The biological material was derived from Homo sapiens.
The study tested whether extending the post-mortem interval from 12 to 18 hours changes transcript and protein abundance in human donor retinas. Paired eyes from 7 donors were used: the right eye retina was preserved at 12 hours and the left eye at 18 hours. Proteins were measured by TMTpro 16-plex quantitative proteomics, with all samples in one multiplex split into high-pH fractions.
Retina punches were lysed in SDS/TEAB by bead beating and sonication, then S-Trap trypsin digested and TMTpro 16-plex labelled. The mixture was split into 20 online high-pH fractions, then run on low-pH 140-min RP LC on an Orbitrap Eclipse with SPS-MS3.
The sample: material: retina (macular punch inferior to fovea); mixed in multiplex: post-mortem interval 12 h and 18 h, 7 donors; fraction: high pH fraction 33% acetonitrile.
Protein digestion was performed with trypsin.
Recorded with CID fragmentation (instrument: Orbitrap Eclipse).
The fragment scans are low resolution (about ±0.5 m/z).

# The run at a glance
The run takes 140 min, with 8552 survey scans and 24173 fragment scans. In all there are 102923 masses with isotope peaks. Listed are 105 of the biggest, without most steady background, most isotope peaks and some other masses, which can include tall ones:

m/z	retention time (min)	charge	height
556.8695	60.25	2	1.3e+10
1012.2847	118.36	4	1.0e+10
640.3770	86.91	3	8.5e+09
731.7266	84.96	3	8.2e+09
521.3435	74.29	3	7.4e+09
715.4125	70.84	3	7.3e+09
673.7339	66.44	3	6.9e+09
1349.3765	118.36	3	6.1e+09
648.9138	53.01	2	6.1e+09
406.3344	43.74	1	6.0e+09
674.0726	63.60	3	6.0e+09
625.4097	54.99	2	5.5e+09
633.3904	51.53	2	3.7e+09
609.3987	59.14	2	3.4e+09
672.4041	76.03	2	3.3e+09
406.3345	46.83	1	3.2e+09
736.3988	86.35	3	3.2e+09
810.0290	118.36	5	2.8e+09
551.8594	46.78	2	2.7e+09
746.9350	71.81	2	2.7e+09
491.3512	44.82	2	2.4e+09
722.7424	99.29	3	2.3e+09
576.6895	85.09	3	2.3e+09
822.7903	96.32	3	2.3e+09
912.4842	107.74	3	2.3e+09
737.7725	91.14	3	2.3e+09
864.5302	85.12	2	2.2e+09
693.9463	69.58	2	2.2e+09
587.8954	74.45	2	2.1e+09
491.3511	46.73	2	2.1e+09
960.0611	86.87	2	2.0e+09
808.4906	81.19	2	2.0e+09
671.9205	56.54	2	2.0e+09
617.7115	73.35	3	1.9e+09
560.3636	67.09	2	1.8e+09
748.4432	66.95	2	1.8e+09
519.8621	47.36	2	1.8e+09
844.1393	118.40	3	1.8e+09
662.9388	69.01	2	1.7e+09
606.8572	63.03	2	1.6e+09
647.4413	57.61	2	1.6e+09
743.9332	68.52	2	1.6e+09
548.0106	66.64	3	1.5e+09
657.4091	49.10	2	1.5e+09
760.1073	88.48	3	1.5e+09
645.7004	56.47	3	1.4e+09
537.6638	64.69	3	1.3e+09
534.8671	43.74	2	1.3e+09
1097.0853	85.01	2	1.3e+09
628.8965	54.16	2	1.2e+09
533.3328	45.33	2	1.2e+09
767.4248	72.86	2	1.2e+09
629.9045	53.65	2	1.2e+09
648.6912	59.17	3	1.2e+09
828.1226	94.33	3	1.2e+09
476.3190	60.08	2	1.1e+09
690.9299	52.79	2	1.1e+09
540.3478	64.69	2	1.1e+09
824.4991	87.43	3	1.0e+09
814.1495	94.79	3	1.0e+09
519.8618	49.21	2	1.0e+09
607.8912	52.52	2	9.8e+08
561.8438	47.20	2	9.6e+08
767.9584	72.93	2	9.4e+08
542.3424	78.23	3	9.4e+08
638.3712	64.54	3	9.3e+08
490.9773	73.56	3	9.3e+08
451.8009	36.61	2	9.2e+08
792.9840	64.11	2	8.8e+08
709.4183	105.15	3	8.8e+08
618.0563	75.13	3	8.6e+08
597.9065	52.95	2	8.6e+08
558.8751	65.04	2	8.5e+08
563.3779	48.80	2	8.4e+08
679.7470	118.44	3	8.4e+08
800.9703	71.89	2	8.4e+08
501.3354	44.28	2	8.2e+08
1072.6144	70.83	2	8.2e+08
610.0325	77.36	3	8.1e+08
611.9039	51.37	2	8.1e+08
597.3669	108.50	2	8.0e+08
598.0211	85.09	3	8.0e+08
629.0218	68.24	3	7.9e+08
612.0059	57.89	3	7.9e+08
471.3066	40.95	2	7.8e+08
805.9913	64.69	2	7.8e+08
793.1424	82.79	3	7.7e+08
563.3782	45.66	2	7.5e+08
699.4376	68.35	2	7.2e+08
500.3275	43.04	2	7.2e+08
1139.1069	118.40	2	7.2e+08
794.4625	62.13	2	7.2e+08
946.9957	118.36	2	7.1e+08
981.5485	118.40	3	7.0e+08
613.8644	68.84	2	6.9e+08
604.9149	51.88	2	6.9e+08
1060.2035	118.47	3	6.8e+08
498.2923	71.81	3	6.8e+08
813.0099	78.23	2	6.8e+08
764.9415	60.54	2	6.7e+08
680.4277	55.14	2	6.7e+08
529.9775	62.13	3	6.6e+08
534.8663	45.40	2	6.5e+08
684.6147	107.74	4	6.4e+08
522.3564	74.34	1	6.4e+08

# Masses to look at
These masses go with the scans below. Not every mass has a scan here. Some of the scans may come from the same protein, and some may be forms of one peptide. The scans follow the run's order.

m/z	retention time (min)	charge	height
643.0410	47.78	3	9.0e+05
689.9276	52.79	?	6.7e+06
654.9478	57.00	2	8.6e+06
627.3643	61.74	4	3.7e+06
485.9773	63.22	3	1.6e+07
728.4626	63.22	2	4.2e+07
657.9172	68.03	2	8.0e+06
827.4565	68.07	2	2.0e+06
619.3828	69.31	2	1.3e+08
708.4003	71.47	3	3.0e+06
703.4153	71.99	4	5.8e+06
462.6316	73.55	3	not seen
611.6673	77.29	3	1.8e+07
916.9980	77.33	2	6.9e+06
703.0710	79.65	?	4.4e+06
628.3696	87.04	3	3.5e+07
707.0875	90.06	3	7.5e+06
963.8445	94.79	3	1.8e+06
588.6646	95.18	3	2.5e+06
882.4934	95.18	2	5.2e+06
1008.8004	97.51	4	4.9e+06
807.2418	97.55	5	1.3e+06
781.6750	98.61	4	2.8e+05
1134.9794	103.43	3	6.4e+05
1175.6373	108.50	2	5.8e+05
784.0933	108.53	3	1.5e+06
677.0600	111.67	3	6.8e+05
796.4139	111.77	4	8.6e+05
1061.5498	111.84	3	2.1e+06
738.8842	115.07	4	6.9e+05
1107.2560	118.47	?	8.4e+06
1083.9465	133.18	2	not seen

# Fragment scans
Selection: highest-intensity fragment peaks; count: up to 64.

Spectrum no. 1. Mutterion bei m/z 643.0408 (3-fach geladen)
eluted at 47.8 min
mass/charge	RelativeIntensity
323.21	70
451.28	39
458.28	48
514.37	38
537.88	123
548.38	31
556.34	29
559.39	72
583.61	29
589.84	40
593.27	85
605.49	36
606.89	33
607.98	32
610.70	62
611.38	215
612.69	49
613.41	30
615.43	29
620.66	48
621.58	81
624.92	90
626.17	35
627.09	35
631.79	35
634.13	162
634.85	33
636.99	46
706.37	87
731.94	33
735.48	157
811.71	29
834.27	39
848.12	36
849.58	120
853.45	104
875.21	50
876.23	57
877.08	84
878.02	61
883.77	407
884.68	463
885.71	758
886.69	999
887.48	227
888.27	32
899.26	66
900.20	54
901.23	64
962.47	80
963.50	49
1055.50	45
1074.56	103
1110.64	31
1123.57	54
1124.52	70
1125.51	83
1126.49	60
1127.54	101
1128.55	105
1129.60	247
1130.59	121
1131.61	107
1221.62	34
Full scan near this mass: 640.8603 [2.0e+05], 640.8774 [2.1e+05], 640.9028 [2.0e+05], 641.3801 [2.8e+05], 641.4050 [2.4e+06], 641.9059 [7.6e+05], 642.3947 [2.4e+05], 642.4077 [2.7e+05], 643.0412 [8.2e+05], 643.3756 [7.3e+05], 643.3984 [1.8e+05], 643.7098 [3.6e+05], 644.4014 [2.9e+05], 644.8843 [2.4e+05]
Interpretation: (+304.21)-C(+57.02)QIFPSK(+304.21)PVSR
Chance of being right: 0.90
Also possible: none
Source protein: Protein cereblon (CRBN, Q96SW2)
Ion assignments: 458.28 (y4), 537.88 (y7^2), 593.27 (b2), 611.38 (y8^2), 706.37 (b3), 731.94 (y10^2), 735.48 (b7^2), 853.45 (b4), 877.08 (b10^2), 1074.56 (y7), 1221.62 (y8)

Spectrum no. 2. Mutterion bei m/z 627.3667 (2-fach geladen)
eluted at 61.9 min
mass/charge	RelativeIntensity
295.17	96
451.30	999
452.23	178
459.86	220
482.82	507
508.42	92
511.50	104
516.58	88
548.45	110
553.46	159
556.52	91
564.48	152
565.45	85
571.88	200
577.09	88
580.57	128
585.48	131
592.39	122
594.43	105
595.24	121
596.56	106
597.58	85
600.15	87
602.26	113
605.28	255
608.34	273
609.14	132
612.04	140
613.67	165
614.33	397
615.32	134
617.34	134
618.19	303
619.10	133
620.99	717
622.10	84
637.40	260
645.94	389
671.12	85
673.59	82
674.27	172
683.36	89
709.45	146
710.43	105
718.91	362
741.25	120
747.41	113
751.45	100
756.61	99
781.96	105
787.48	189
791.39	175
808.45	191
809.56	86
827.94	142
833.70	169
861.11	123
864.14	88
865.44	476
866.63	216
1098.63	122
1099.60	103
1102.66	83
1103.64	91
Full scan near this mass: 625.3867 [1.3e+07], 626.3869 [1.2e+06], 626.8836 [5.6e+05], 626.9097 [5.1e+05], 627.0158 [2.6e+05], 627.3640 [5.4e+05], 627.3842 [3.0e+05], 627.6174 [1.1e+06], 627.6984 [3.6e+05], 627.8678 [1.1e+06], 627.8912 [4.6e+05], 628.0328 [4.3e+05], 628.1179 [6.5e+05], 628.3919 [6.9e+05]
Interpretation: not identified

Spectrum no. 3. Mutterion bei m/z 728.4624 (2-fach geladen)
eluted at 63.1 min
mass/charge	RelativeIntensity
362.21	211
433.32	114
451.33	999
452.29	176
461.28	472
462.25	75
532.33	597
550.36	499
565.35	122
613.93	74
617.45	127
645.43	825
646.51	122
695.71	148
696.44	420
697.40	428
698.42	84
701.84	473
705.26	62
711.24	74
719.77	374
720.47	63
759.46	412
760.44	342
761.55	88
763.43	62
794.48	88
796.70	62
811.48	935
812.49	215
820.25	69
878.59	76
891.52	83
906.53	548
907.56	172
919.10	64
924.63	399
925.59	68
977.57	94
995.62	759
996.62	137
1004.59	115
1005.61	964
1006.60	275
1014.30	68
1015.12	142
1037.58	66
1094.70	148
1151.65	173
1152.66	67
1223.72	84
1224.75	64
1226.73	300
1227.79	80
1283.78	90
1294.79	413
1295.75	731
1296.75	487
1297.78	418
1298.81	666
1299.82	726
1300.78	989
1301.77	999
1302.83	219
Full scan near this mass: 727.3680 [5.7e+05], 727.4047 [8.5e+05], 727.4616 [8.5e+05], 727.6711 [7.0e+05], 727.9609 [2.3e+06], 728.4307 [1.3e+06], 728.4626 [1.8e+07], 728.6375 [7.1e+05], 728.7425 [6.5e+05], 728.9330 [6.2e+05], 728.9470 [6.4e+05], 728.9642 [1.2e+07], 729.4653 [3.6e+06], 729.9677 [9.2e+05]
Interpretation: (+304.21)-GVAINFVK(+304.21)
Chance of being right: 0.99
Also possible: none
Source protein: Eukaryotic initiation factor 4A-III (EIF4A3, P38919)
Ion assignments: 362.21 (b1), 433.32 (a2 or y1-H2O), 451.33 (y1), 452.29 (y1 iso1), 461.28 (b2), 462.25 (b2 iso1), 532.33 (b3), 550.36 (y2), 617.45 (a4), 645.43 (b4), 646.51 (b4 iso1), 697.40 (y3), 698.42 (y3 iso1), 719.77 (precursor-H2O^2), 759.46 (b5), 794.48 (y4-NH3), 811.48 (y4), 812.49 (y4 iso1), 878.59 (a6), 906.53 (b6), 924.63 (y5), 925.59 (y5 iso1), 977.57 (a7 or y6-H2O), 995.62 (y6), 996.62 (y6 iso1), 1005.61 (b7), 1006.60 (b7 iso1), 1094.70 (y7)

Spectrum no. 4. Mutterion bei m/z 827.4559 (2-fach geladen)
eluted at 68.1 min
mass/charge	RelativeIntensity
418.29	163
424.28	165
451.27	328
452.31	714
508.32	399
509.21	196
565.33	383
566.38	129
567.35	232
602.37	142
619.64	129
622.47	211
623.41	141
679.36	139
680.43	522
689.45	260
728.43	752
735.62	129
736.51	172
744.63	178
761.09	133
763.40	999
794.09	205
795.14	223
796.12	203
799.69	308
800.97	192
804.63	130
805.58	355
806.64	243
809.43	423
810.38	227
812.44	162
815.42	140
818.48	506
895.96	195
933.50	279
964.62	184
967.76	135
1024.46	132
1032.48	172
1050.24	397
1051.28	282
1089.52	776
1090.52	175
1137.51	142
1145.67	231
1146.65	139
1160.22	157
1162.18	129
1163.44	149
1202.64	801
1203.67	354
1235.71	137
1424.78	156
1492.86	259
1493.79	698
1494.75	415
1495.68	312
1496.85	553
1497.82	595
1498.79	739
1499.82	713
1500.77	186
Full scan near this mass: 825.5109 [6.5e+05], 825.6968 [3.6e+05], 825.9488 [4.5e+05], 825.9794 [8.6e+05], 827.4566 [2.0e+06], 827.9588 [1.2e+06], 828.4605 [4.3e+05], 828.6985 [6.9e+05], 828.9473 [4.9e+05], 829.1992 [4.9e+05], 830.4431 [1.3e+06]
Interpretation: (+304.21)-FLGGC(+57.02)AGGLTLGAR
Chance of being right: 0.99
Also possible: none
Source protein: NADH dehydrogenase [ubiquinone] 1 alpha subcomplex subunit 11 (NDUFA11, Q86Y39)
Ion assignments: 424.28 (a1), 452.31 (b1), 565.33 (b2), 566.38 (b2 iso1), 622.47 (b3), 679.36 (b4), 744.63 (y8), 815.42 (y9), 818.48 (precursor-H2O^2), 1024.46 (b8), 1032.48 (y11), 1089.52 (y12), 1090.52 (y12 iso1), 1137.51 (b9), 1202.64 (y13), 1203.67 (y13 iso1)

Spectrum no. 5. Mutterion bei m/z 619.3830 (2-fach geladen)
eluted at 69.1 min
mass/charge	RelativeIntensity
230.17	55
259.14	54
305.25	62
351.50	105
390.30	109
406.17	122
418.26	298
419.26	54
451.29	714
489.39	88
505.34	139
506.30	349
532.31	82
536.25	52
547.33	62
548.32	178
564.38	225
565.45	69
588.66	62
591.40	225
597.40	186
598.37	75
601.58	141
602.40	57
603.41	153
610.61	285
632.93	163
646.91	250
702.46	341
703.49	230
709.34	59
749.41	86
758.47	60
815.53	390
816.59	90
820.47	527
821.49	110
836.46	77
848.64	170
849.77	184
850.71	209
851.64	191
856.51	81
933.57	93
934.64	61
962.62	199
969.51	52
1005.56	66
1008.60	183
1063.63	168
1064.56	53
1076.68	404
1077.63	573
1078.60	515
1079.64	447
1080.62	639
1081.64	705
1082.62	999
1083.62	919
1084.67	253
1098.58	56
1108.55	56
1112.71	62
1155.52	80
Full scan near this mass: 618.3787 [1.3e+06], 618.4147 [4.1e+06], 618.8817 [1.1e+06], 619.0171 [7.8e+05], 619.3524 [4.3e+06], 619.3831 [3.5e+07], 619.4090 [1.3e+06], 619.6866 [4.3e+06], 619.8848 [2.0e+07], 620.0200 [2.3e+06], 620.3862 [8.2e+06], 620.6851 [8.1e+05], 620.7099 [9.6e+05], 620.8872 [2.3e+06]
Interpretation: (+304.21)-LANVLFTR
Chance of being right: 0.99
Also possible: none
Source protein: Retinol dehydrogenase 12 (RDH12, Q96NR8)
Ion assignments: 259.14 (y2-NH3), 390.30 (a1), 406.17 (y3-NH3), 418.26 (b1), 419.26 (b1 iso1), 489.39 (b2), 536.25 (y4), 603.41 (b3), 610.61 (precursor-H2O^2), 702.46 (b4), 749.41 (y6), 815.53 (b5), 816.59 (b5 iso1), 820.47 (y7), 821.49 (y7 iso1), 962.62 (b6), 1063.63 (b7), 1064.56 (b7 iso1)

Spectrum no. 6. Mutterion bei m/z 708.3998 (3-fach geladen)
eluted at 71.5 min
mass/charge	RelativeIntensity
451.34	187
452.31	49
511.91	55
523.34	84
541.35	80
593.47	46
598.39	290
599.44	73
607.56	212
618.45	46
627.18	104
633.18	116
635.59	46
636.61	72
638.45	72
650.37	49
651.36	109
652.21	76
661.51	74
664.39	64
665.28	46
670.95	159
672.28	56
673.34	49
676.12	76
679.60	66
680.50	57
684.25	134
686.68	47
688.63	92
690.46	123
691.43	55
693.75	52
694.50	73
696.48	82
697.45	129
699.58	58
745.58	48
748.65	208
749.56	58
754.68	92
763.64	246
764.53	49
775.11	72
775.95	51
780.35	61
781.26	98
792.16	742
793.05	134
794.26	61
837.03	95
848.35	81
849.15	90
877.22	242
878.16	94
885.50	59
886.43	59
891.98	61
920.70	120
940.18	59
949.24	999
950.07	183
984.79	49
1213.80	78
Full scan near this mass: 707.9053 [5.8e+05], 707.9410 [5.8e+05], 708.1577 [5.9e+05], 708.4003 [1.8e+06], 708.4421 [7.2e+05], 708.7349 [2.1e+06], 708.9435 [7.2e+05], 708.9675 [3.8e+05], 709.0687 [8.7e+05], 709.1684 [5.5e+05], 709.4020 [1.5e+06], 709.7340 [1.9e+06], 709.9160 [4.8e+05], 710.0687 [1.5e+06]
Interpretation: ILGSGISSSSVLHGMVFK(+304.21)
Chance of being right: 0.99
Also possible: none
Source protein: T-complex protein 1 subunit theta (CCT8, P50990)
Ion assignments: 451.34 (y1), 452.31 (y1 iso1), 523.34 (b6-H2O), 541.35 (b6), 598.39 (y2), 599.44 (y2 iso1), 633.18 (y16^3), 661.51 (y9^2), 670.95 (y17^3), 697.45 (y3), 748.65 (y11^2), 754.68 (b16-H2O^2), 763.64 (b16^2), 792.16 (y12^2), 837.03 (b17^2), 848.35 (y13^2), 877.22 (y14^2), 885.50 (y5), 920.70 (y15^2), 949.24 (y16^2)

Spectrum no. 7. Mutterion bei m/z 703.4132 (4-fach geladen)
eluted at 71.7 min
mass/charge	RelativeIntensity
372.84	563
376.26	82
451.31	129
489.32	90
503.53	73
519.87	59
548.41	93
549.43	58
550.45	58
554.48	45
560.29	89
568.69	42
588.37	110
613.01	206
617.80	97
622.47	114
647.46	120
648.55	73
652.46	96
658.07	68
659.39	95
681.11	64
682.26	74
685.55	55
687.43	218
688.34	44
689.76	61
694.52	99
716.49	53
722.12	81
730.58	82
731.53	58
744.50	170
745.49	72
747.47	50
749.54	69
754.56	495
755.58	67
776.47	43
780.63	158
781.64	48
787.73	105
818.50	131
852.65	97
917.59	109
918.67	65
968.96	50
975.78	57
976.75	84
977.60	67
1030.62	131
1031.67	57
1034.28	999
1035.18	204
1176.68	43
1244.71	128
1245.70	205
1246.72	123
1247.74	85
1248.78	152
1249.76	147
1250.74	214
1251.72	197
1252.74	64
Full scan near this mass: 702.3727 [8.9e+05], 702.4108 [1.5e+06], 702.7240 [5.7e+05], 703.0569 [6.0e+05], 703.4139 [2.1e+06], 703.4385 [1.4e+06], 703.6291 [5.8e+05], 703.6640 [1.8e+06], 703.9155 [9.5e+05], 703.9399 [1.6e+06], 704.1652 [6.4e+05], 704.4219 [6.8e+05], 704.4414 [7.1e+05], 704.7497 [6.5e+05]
Interpretation: (+304.21)-ALPVSGMDK(+304.21)PVFTDPPVK(+304.21)
Chance of being right: 0.99
Also possible: none
Source protein: Peptidyl-prolyl cis-trans isomerase NIMA-interacting 4 (PIN4, Q9Y237)
Ion assignments: 372.84 (y4^2), 376.26 (b1), 451.31 (y1), 489.32 (b2), 550.45 (y2), 554.48 (y7^2), 647.46 (y3), 652.46 (y9^2), 685.55 (b4), 744.50 (y4), 745.49 (y4 iso1), 754.56 (b9^2), 852.65 (b11^2), 976.75 (b13^2), 1034.28 (b14^2)

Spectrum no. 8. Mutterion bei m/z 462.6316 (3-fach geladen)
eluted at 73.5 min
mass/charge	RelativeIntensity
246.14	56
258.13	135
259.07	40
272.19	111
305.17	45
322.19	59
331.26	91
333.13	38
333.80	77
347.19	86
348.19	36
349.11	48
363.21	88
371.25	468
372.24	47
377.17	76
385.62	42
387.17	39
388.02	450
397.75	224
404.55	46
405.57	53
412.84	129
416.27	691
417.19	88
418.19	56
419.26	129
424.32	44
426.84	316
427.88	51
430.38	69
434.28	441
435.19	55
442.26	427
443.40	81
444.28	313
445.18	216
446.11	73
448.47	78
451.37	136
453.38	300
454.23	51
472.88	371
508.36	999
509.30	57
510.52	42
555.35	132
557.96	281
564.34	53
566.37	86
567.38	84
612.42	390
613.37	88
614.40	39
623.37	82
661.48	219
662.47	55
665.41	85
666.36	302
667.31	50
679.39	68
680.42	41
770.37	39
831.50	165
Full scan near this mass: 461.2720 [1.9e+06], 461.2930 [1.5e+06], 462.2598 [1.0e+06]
Interpretation: (+304.21)-ALTALGLAVPR
Chance of being right: 0.99
Also possible: none
Source protein: ATPase family gene 2 protein homolog B (AFG2B, Q9BVQ7)
Ion assignments: 272.19 (y2), 331.26 (b4^2), 363.21 (y7^2), 371.25 (y3), 372.24 (y3 iso1), 388.02 (b5^2), 416.27 (b6^2), 424.32 (y4-H2O), 442.26 (y4), 443.40 (y4 iso1), 472.88 (b7^2), 508.36 (b8^2), 555.35 (y5), 557.96 (b9^2), 612.42 (y6), 613.37 (y6 iso1), 661.48 (b4), 662.47 (b4 iso1), 831.50 (b6)

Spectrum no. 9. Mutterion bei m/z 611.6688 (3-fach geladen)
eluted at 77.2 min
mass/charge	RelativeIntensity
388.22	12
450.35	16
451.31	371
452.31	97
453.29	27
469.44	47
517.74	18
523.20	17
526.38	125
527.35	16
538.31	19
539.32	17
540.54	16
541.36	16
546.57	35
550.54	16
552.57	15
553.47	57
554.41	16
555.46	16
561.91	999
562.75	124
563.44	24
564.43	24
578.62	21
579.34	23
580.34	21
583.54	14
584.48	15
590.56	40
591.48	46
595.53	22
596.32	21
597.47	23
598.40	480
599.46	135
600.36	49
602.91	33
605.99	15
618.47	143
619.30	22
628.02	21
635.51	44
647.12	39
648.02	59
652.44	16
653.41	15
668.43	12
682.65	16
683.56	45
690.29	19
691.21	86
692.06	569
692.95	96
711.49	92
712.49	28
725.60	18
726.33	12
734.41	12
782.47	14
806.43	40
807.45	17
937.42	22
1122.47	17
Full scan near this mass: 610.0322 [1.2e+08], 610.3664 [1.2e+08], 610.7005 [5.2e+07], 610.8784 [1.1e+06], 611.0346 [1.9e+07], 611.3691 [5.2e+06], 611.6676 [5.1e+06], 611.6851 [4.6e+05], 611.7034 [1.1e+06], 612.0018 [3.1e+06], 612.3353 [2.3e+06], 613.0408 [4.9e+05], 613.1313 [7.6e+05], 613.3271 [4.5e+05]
Interpretation: (+304.21)-MSPDAMNALFK(+304.21)
Chance of being right: 0.99
Also possible: none
Source protein: Heat shock 70 kDa protein 12A (HSPA12A, O43301)
Ion assignments: 451.31 (y1), 452.31 (y1 iso1), 469.44 (b6^2), 526.38 (b7^2), 561.91 (b8^2), 598.40 (y2), 599.46 (y2 iso1), 618.47 (b9^2), 692.06 (b10^2), 711.49 (y3), 712.49 (y3 iso1), 806.43 (b5), 807.45 (b5 iso1), 937.42 (b6)

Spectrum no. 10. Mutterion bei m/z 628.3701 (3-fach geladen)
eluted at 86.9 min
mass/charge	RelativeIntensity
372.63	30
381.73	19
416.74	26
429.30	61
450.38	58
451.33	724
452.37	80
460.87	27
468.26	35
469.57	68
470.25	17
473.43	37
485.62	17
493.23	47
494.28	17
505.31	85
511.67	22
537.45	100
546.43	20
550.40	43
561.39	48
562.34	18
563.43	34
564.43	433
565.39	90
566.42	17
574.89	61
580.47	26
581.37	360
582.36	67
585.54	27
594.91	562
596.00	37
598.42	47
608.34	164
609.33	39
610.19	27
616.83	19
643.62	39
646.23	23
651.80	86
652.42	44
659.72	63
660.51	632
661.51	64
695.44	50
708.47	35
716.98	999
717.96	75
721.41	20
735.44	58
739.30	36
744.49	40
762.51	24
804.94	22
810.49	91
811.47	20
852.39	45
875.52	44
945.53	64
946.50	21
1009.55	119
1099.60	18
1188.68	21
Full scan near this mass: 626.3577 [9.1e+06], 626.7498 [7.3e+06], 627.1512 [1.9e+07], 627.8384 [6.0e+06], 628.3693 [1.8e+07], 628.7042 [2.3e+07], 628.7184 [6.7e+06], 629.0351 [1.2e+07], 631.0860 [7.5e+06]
Interpretation: (+304.21)-YLPGPLQDMLK(+304.21)
Chance of being right: 0.99
Also possible: none
Source protein: Complexin-1 (CPLX1, O14810)
Ion assignments: 416.74 (b5^2), 451.33 (y1), 452.37 (y1 iso1), 468.26 (b1), 473.43 (b6^2), 537.45 (b7^2), 546.43 (y2-H2O), 563.43 (b2-H2O), 564.43 (y2), 565.39 (y2 iso1), 574.89 (y7^2), 581.37 (b2), 582.36 (b2 iso1), 594.91 (b8^2), 651.80 (y9^2), 660.51 (b9^2), 695.44 (y3), 716.98 (b10^2), 735.44 (b4), 810.49 (y4), 811.47 (y4 iso1), 945.53 (b6), 946.50 (b6 iso1), 1188.68 (b8)

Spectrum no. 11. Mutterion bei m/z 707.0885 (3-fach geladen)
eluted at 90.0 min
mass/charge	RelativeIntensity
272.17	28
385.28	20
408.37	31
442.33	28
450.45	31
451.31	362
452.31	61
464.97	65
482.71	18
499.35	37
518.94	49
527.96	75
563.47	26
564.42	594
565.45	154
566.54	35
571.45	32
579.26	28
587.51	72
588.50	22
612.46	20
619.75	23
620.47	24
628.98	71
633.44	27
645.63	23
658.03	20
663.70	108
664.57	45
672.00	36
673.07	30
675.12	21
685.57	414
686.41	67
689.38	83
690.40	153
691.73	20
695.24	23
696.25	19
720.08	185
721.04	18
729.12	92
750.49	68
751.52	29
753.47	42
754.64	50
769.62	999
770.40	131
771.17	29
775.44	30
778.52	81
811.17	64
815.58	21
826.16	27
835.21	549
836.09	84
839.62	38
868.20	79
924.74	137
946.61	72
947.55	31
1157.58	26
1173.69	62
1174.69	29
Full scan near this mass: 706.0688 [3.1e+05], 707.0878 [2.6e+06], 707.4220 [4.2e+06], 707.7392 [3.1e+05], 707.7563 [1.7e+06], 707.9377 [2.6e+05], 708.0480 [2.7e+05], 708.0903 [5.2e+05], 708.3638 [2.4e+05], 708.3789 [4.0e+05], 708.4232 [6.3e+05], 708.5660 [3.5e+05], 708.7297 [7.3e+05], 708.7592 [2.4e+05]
Interpretation: (+304.21)-FSTISTLSDISVLK(+304.21)
Chance of being right: 0.90
Also possible: none
Source protein: Protein EFR3 homolog B (EFR3B, Q9Y2G0)
Ion assignments: 451.31 (y1), 527.96 (b7^2), 564.42 (y2), 565.45 (y2 iso1), 571.45 (b8^2), 612.46 (a3), 628.98 (b9^2), 663.70 (y3), 664.57 (y3 iso1), 685.57 (b10^2), 720.08 (b11-H2O^2), 729.12 (b11^2), 750.49 (y4), 751.52 (y4 iso1), 753.47 (b4), 769.62 (b12-H2O^2), 778.52 (b12^2), 835.21 (b13^2)

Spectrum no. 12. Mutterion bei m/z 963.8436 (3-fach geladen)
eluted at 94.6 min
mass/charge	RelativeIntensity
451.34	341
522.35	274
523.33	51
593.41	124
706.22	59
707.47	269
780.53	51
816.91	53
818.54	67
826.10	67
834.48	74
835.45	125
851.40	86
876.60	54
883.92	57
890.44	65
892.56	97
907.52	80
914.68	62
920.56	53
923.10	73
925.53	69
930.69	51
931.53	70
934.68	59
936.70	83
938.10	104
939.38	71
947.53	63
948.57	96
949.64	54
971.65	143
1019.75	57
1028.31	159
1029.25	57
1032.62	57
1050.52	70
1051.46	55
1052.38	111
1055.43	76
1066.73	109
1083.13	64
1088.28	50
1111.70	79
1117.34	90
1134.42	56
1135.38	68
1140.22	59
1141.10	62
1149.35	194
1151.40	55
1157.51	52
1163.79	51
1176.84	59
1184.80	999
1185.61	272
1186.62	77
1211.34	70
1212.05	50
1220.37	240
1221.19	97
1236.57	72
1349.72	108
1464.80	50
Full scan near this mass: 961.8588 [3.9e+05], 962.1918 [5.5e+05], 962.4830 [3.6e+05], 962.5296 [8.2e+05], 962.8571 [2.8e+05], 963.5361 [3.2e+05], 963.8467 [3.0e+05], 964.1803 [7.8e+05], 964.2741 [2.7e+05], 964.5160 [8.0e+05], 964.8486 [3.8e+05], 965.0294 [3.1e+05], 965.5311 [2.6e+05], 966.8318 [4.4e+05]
Interpretation: (+304.21)-VM(+15.99)NNLGTWIDWQYLQNAAK(+304.21)
Chance of being right: 0.99
Also possible: none
Source protein: E3 ubiquitin-protein ligase ARIH2 (ARIH2, O95376)
Ion assignments: 451.34 (y1), 522.35 (y2), 593.41 (y3), 707.47 (y4), 816.91 (b11-H2O^2), 826.10 (b11^2), 835.45 (y5), 892.56 (b5), 920.56 (y12^2), 948.57 (y6), 971.65 (b13^2), 1028.31 (b14^2), 1032.62 (b7-H2O), 1050.52 (b7), 1051.46 (b7 iso1), 1083.13 (b15-H2O^2), 1111.70 (y7), 1149.35 (b16^2), 1184.80 (b17^2), 1220.37 (b18^2), 1236.57 (b8), 1349.72 (b9), 1464.80 (b10)

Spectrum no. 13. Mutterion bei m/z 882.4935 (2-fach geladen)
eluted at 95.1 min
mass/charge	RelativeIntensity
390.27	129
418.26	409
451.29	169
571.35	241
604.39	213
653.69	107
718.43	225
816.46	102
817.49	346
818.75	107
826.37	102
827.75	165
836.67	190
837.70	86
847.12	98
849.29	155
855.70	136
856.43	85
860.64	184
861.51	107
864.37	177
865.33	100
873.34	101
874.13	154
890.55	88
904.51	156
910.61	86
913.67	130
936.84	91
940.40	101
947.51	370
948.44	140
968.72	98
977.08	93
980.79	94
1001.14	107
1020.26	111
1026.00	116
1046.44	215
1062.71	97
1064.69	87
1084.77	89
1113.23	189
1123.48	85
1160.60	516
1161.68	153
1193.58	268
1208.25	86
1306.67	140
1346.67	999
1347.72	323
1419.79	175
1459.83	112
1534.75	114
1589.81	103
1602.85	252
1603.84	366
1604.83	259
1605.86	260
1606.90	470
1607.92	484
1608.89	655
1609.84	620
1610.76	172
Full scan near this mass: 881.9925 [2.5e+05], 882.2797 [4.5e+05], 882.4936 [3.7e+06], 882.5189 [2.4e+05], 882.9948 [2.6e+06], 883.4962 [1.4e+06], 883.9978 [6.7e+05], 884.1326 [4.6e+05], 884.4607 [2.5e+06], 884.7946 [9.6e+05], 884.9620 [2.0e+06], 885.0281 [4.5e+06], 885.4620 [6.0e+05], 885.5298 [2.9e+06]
Interpretation: (+304.21)-LWNVSC(+57.02)ELLGIR
Chance of being right: 0.99
Also possible: none
Source protein: Retinol dehydrogenase 12 (RDH12, Q96NR8)
Ion assignments: 390.27 (a1), 418.26 (b1), 571.35 (y5), 604.39 (b2), 718.43 (b3), 817.49 (b4), 873.34 (precursor-H2O^2), 904.51 (b5), 947.51 (y8), 948.44 (y8 iso1), 1046.44 (y9 or b6-H2O), 1064.69 (b6), 1160.60 (y10), 1161.68 (y10 iso1), 1193.58 (b7), 1306.67 (b8), 1346.67 (y11), 1347.72 (y11 iso1), 1419.79 (b9), 1459.83 (b10-NH3), 1589.81 (b11)

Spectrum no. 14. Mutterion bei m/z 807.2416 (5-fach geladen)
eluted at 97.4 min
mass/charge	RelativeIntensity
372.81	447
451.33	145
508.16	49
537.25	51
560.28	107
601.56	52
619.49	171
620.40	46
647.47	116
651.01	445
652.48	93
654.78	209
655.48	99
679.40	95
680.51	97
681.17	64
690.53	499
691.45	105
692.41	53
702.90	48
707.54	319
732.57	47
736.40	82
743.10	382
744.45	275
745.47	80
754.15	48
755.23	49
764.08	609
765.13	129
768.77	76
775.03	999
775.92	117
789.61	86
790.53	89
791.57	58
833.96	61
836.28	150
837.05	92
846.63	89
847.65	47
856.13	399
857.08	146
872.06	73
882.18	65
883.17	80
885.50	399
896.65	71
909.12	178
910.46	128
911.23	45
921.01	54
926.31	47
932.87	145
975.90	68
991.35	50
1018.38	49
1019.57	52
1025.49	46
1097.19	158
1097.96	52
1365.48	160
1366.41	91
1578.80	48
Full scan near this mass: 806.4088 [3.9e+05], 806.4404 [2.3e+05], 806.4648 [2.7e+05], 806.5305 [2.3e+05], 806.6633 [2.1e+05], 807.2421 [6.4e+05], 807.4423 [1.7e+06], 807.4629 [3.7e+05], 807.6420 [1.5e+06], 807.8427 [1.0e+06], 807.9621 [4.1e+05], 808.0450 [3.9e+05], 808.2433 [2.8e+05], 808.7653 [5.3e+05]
Compared with scan 7, this peptide measures about 1221.55 Da heavier. The peaks in common include that scan's y1, y3, y4, y4^2 and y9^2. Moved by the same mass, divided by the ion's charge: that scan's b9^2 to 1365.48 (b21^2 here).
Interpretation: (+304.21)-GSMVGPFQEAAFALPVSGMDK(+304.21)PVFTDPPVK(+304.21)
Chance of being right: 0.99
Also possible: none
Source protein: Peptidyl-prolyl cis-trans isomerase NIMA-interacting 4 (PIN4, Q9Y237)
Ion assignments: 372.81 (y4^2), 451.33 (y1), 619.49 (b9^2), 647.47 (y3), 652.48 (y9^2), 679.40 (b4), 690.53 (b11^2), 736.40 (b5), 744.45 (y4), 745.47 (y4 iso1), 764.08 (b12^2), 775.03 (y16^3), 836.28 (y18^3), 856.13 (b14^2), 885.50 (y19^3), 909.12 (y20^3), 926.31 (y11^2), 932.87 (y21^3), 1018.38 (y23^3), 1365.48 (b21^2)

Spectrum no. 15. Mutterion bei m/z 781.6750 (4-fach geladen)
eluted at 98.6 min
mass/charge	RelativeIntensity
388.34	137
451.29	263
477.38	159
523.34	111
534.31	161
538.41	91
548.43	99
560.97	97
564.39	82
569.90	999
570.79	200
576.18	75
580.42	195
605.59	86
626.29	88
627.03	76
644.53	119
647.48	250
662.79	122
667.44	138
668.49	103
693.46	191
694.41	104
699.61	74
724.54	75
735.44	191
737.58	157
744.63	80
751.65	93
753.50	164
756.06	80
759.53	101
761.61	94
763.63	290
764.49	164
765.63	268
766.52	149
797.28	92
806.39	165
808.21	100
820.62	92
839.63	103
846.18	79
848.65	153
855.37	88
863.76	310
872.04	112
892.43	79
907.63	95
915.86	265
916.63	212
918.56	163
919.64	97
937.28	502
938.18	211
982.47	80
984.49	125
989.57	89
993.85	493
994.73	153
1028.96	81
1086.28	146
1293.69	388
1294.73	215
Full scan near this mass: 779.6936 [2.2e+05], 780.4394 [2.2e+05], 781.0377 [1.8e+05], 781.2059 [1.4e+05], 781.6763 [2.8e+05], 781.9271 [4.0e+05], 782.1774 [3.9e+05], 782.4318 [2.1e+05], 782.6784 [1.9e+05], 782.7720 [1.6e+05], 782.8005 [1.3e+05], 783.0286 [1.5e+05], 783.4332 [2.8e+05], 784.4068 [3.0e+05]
Interpretation: (+304.21)-MSPDAM(+15.99)NALFK(+304.21)PTIDSIIEHLR
Chance of being right: 0.98
Also possible: none
Source protein: Heat shock 70 kDa protein 12A (HSPA12A, O43301)
Ion assignments: 523.34 (b2), 548.43 (y9^2), 569.90 (b8^2), 576.18 (y12^3), 647.48 (y11^2), 667.44 (y5), 724.54 (y16^3), 735.44 (b4), 797.28 (y18^3), 806.39 (b5), 863.76 (y12^2), 915.86 (b11^2), 937.28 (y13^2), 982.47 (y8), 993.85 (y14^2), 1028.96 (y15^2), 1086.28 (y16^2), 1293.69 (y11), 1294.73 (y11 iso1)

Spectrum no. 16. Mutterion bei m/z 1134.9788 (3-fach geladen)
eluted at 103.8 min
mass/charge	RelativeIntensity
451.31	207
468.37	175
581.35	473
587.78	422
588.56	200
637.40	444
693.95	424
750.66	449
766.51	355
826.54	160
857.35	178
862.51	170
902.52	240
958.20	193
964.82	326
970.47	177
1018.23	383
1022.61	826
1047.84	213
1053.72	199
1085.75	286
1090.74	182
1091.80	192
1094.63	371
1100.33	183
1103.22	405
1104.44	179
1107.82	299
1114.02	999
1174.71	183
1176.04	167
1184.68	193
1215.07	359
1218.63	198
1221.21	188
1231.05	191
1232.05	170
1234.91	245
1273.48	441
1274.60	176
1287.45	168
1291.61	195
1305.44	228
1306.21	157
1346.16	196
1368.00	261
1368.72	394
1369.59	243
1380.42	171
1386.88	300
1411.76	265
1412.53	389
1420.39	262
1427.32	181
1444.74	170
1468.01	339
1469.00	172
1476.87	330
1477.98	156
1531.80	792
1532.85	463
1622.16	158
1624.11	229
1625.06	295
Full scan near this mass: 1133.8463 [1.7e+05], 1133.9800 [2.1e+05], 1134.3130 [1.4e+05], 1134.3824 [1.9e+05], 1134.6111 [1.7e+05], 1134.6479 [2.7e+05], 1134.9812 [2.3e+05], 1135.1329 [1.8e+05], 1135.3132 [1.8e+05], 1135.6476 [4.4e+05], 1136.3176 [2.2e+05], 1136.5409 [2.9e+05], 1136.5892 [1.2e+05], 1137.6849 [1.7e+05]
Interpretation: (+304.21)-YLPPATQVVLISATLPHEILEM(+15.99)TNK(+304.21)
Chance of being right: 0.90
Also possible: none
Source protein: Eukaryotic initiation factor 4A-III (EIF4A3, P38919)
Ion assignments: 451.31 (y1), 468.37 (b1), 581.35 (b2), 750.66 (b11^2), 766.51 (y10^2), 1053.72 (b17^2), 1174.71 (b8 or b19^2), 1231.05 (b20^2), 1386.88 (b10), 1411.76 (y23^2), 1468.01 (b24-H2O^2 or y24^2), 1476.87 (b24^2), 1531.80 (y10), 1532.85 (y10 iso1)

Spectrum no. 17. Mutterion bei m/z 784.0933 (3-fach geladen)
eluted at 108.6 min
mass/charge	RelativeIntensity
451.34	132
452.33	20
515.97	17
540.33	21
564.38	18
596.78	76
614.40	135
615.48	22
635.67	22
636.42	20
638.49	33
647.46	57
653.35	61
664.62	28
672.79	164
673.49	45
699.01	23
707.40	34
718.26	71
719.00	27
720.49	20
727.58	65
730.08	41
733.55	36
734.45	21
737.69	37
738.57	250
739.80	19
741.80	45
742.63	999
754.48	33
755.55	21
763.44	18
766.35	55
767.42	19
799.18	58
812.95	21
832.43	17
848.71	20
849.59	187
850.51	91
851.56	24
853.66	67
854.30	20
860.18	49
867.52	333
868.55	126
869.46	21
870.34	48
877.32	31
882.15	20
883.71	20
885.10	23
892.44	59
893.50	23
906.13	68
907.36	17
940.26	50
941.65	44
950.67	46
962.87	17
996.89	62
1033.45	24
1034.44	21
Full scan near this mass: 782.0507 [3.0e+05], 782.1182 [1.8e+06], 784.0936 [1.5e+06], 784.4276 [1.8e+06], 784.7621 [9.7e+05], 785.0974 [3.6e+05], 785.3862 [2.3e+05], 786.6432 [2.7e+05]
Interpretation: TNPLNITLPFSFIDYYK(+304.21)
Chance of being right: 0.99
Also possible: none
Source protein: Heat shock 70 kDa protein 12A (HSPA12A, O43301)
Ion assignments: 451.34 (y1), 452.33 (y1 iso1), 540.33 (b5), 614.40 (y2), 615.48 (y2 iso1), 653.35 (b6), 742.63 (y9^2), 754.48 (b7), 755.55 (b7 iso1), 849.59 (y11^2), 867.52 (b8), 868.55 (b8 iso1), 892.44 (y4), 893.50 (y4 iso1), 906.13 (y12^2)

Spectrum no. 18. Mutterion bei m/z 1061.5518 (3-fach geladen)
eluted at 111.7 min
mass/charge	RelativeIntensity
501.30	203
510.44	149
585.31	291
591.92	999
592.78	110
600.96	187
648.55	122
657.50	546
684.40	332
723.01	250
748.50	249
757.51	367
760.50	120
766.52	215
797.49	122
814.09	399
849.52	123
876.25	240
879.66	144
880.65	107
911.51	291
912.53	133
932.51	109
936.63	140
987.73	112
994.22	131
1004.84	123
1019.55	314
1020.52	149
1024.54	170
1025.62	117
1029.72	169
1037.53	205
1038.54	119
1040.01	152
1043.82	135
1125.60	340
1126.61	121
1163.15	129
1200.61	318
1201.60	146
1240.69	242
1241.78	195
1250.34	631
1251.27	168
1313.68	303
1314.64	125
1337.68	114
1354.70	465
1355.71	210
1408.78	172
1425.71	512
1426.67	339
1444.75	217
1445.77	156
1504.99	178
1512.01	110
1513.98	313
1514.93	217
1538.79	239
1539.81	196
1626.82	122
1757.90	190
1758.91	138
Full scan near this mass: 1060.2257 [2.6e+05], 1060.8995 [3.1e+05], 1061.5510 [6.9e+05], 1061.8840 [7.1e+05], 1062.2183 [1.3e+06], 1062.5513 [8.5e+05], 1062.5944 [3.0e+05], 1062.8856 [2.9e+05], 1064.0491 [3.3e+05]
Interpretation: (+304.21)-LDTNTSTYLMSLLANDTLNIVASDHR
Chance of being right: 0.99
Also possible: none
Source protein: Dihydropyrimidinase-related protein 5 (DPYSL5, Q9BPU6)
Ion assignments: 585.31 (y5), 600.96 (b8^2), 657.50 (b9^2), 684.40 (y6), 723.01 (b10^2), 748.50 (b4), 766.52 (b11^2), 797.49 (y7), 849.52 (b5), 879.66 (b13^2), 911.51 (y8), 912.53 (y8 iso1), 936.63 (b6), 1019.55 (b7-H2O), 1024.54 (y9), 1025.62 (y9 iso1), 1029.72 (b16^2), 1037.53 (b7), 1038.54 (b7 iso1), 1125.60 (y10), 1126.61 (y10 iso1), 1200.61 (b8), 1201.60 (b8 iso1), 1240.69 (y11), 1241.78 (y11 iso1), 1250.34 (b20^2), 1313.68 (b9), 1314.64 (b9 iso1), 1337.68 (y12-NH3), 1354.70 (y12), 1355.71 (y12 iso1), 1425.71 (y13), 1426.67 (y13 iso1), 1444.75 (b10), 1445.77 (b10 iso1), 1504.99 (b25^2), 1538.79 (y14), 1539.81 (y14 iso1), 1626.82 (b12-H2O), 1757.90 (b13), 1758.91 (b13 iso1)

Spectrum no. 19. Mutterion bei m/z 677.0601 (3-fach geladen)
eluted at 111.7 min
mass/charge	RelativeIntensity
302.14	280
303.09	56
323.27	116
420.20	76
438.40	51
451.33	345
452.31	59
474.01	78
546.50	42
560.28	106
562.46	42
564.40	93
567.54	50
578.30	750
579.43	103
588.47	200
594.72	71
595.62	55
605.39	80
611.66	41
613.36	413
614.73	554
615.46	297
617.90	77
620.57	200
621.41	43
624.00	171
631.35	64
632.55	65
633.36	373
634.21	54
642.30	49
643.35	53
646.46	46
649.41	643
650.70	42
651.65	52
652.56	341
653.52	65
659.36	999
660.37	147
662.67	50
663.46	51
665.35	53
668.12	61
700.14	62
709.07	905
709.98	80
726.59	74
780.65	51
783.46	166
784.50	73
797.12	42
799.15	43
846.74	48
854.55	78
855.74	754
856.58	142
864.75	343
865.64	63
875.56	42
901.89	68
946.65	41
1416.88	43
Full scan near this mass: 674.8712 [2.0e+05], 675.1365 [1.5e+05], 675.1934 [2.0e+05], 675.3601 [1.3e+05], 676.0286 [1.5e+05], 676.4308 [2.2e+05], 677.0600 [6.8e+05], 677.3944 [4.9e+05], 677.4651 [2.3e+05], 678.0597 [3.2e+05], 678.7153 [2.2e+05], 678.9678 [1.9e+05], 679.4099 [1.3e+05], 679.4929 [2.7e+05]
Interpretation: (+304.21)-IASSIVAQTAGIPTLPW
Chance of being right: 0.90
Also possible: none
Source protein: Acetyl-CoA carboxylase 1 (ACACA, Q13085)
Ion assignments: 302.14 (y2), 588.47 (b9^2), 613.36 (y5), 624.00 (b10^2), 643.35 (b11-H2O^2), 652.56 (b11^2), 663.46 (b4), 709.07 (b12^2), 726.59 (y6), 783.46 (y7), 784.50 (y7 iso1), 799.15 (b14-H2O^2), 854.55 (y8), 855.74 (b15-H2O^2), 864.75 (b15^2), 875.56 (b6), 946.65 (b7), 1416.88 (b12)

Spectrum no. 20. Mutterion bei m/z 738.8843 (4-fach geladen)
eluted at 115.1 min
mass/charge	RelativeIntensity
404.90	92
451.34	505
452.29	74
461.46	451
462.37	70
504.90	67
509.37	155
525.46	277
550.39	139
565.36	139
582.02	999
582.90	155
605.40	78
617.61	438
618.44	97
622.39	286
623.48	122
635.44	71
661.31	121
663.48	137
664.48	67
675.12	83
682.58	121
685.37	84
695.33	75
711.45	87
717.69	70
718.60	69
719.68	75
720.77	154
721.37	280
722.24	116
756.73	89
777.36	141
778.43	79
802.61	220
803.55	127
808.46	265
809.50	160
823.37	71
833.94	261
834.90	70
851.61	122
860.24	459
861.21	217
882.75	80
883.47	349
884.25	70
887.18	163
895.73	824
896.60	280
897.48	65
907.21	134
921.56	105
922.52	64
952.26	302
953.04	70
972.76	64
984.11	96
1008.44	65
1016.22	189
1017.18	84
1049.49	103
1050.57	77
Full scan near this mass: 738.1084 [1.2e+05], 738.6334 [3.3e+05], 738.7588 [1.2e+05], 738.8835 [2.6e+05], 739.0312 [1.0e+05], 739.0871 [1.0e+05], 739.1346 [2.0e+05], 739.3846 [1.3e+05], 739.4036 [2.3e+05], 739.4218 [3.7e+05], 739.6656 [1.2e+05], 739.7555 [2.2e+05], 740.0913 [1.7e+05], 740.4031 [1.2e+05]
Interpretation: (+304.21)-IDQFLQLADYDWMTGDLGNK(+304.21) as its M+1 isotope
Chance of being right: 0.99
Also possible: none
Source protein: Exocyst complex component 6B (EXOC6B, Q9Y2D4)
Ion assignments: 451.34 (y1), 452.29 (y1 iso1), 461.46 (b5^2), 504.90 (y7^2), 565.36 (y2), 582.02 (b7^2), 605.40 (y3-NH3), 617.61 (b8^2), 622.39 (y3), 623.48 (y3 iso1), 661.31 (b3), 663.48 (y9^2), 720.77 (y10^2), 756.73 (b10^2), 802.61 (y11^2), 808.46 (b4), 809.50 (b4 iso1), 860.24 (y12^2), 895.73 (y13^2), 907.21 (b12^2), 921.56 (b5), 922.52 (b5 iso1), 952.26 (y14^2), 972.76 (b13^2), 1008.44 (y7), 1016.22 (y15^2), 1049.49 (b6), 1050.57 (b6 iso1)

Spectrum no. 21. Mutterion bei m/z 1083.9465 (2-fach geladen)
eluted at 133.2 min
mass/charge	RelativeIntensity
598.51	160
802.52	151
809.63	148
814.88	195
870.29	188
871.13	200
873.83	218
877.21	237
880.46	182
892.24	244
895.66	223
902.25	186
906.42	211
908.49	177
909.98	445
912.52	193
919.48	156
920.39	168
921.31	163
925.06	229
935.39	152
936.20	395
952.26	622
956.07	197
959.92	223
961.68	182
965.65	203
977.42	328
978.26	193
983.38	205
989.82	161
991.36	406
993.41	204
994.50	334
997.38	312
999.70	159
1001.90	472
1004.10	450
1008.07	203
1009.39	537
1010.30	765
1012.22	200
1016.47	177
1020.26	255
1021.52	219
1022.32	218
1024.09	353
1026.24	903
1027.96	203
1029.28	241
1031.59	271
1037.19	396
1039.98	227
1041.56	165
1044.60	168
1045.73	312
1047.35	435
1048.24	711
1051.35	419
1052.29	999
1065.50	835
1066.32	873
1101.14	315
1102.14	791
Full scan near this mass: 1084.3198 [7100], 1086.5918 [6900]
Interpretation: unknown

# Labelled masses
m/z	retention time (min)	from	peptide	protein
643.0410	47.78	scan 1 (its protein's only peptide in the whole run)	(+304.21)-C(+57.02)QIFPSK(+304.21)PVSR	CRBN (rests on one peptide)
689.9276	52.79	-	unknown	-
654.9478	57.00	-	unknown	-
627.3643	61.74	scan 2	unknown	-
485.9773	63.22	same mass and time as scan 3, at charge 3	(+304.21)-GVAINFVK(+304.21)	EIF4A3
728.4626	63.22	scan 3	(+304.21)-GVAINFVK(+304.21)	EIF4A3
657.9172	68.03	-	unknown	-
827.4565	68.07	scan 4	(+304.21)-FLGGC(+57.02)AGGLTLGAR	NDUFA11
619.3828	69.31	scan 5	(+304.21)-LANVLFTR	RDH12
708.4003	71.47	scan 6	ILGSGISSSSVLHGMVFK(+304.21)	CCT8
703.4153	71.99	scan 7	(+304.21)-ALPVSGMDK(+304.21)PVFTDPPVK(+304.21)	PIN4
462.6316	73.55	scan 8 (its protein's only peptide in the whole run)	(+304.21)-ALTALGLAVPR	AFG2B (rests on one peptide)
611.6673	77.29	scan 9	(+304.21)-MSPDAMNALFK(+304.21)	HSPA12A
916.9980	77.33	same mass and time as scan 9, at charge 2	(+304.21)-MSPDAMNALFK(+304.21)	HSPA12A
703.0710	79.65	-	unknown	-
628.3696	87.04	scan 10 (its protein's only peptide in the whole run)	(+304.21)-YLPGPLQDMLK(+304.21)	CPLX1 (rests on one peptide)
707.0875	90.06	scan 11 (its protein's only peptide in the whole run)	(+304.21)-FSTISTLSDISVLK(+304.21)	EFR3B (rests on one peptide)
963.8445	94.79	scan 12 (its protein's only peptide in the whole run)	(+304.21)-VM(+15.99)NNLGTWIDWQYLQNAAK(+304.21)	ARIH2 (rests on one peptide)
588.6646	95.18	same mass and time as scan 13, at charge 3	(+304.21)-LWNVSC(+57.02)ELLGIR	RDH12
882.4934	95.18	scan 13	(+304.21)-LWNVSC(+57.02)ELLGIR	RDH12
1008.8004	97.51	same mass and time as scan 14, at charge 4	(+304.21)-GSMVGPFQEAAFALPVSGMDK(+304.21)PVFTDPPVK(+304.21)	PIN4
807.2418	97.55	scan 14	(+304.21)-GSMVGPFQEAAFALPVSGMDK(+304.21)PVFTDPPVK(+304.21)	PIN4
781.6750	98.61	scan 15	(+304.21)-MSPDAM(+15.99)NALFK(+304.21)PTIDSIIEHLR	HSPA12A
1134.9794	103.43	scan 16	(+304.21)-YLPPATQVVLISATLPHEILEM(+15.99)TNK(+304.21)	EIF4A3
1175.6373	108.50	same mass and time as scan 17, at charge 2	TNPLNITLPFSFIDYYK(+304.21)	HSPA12A
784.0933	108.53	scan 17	TNPLNITLPFSFIDYYK(+304.21)	HSPA12A
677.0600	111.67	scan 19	(+304.21)-IASSIVAQTAGIPTLPW	ACACA
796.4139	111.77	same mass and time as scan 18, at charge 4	(+304.21)-LDTNTSTYLMSLLANDTLNIVASDHR	DPYSL5
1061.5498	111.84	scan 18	(+304.21)-LDTNTSTYLMSLLANDTLNIVASDHR	DPYSL5
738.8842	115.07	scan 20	(+304.21)-IDQFLQLADYDWMTGDLGNK(+304.21) as its M+1 isotope	EXOC6B
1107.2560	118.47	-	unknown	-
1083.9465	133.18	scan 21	unknown	-

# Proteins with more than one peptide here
- Scans 3 and 16: 2 peptides of Eukaryotic initiation factor 4A-III (EIF4A3, P38919). These scans cover residues 207-231 and 375-382 of its 411 residues.
- Scans 5 and 13: 2 peptides of Retinol dehydrogenase 12 (RDH12, Q96NR8). These scans cover residues 205-212 and 303-314 of its 316 residues.
- Scans 7 and 14: 2 peptides of Peptidyl-prolyl cis-trans isomerase NIMA-interacting 4 (PIN4, Q9Y237). These scans cover residues 88-117 of its 131 residues.
- Scans 9, 15 and 17: 3 peptides of Heat shock 70 kDa protein 12A (HSPA12A, O43301). These scans cover residues 398-414 and 443-464 of its 675 residues.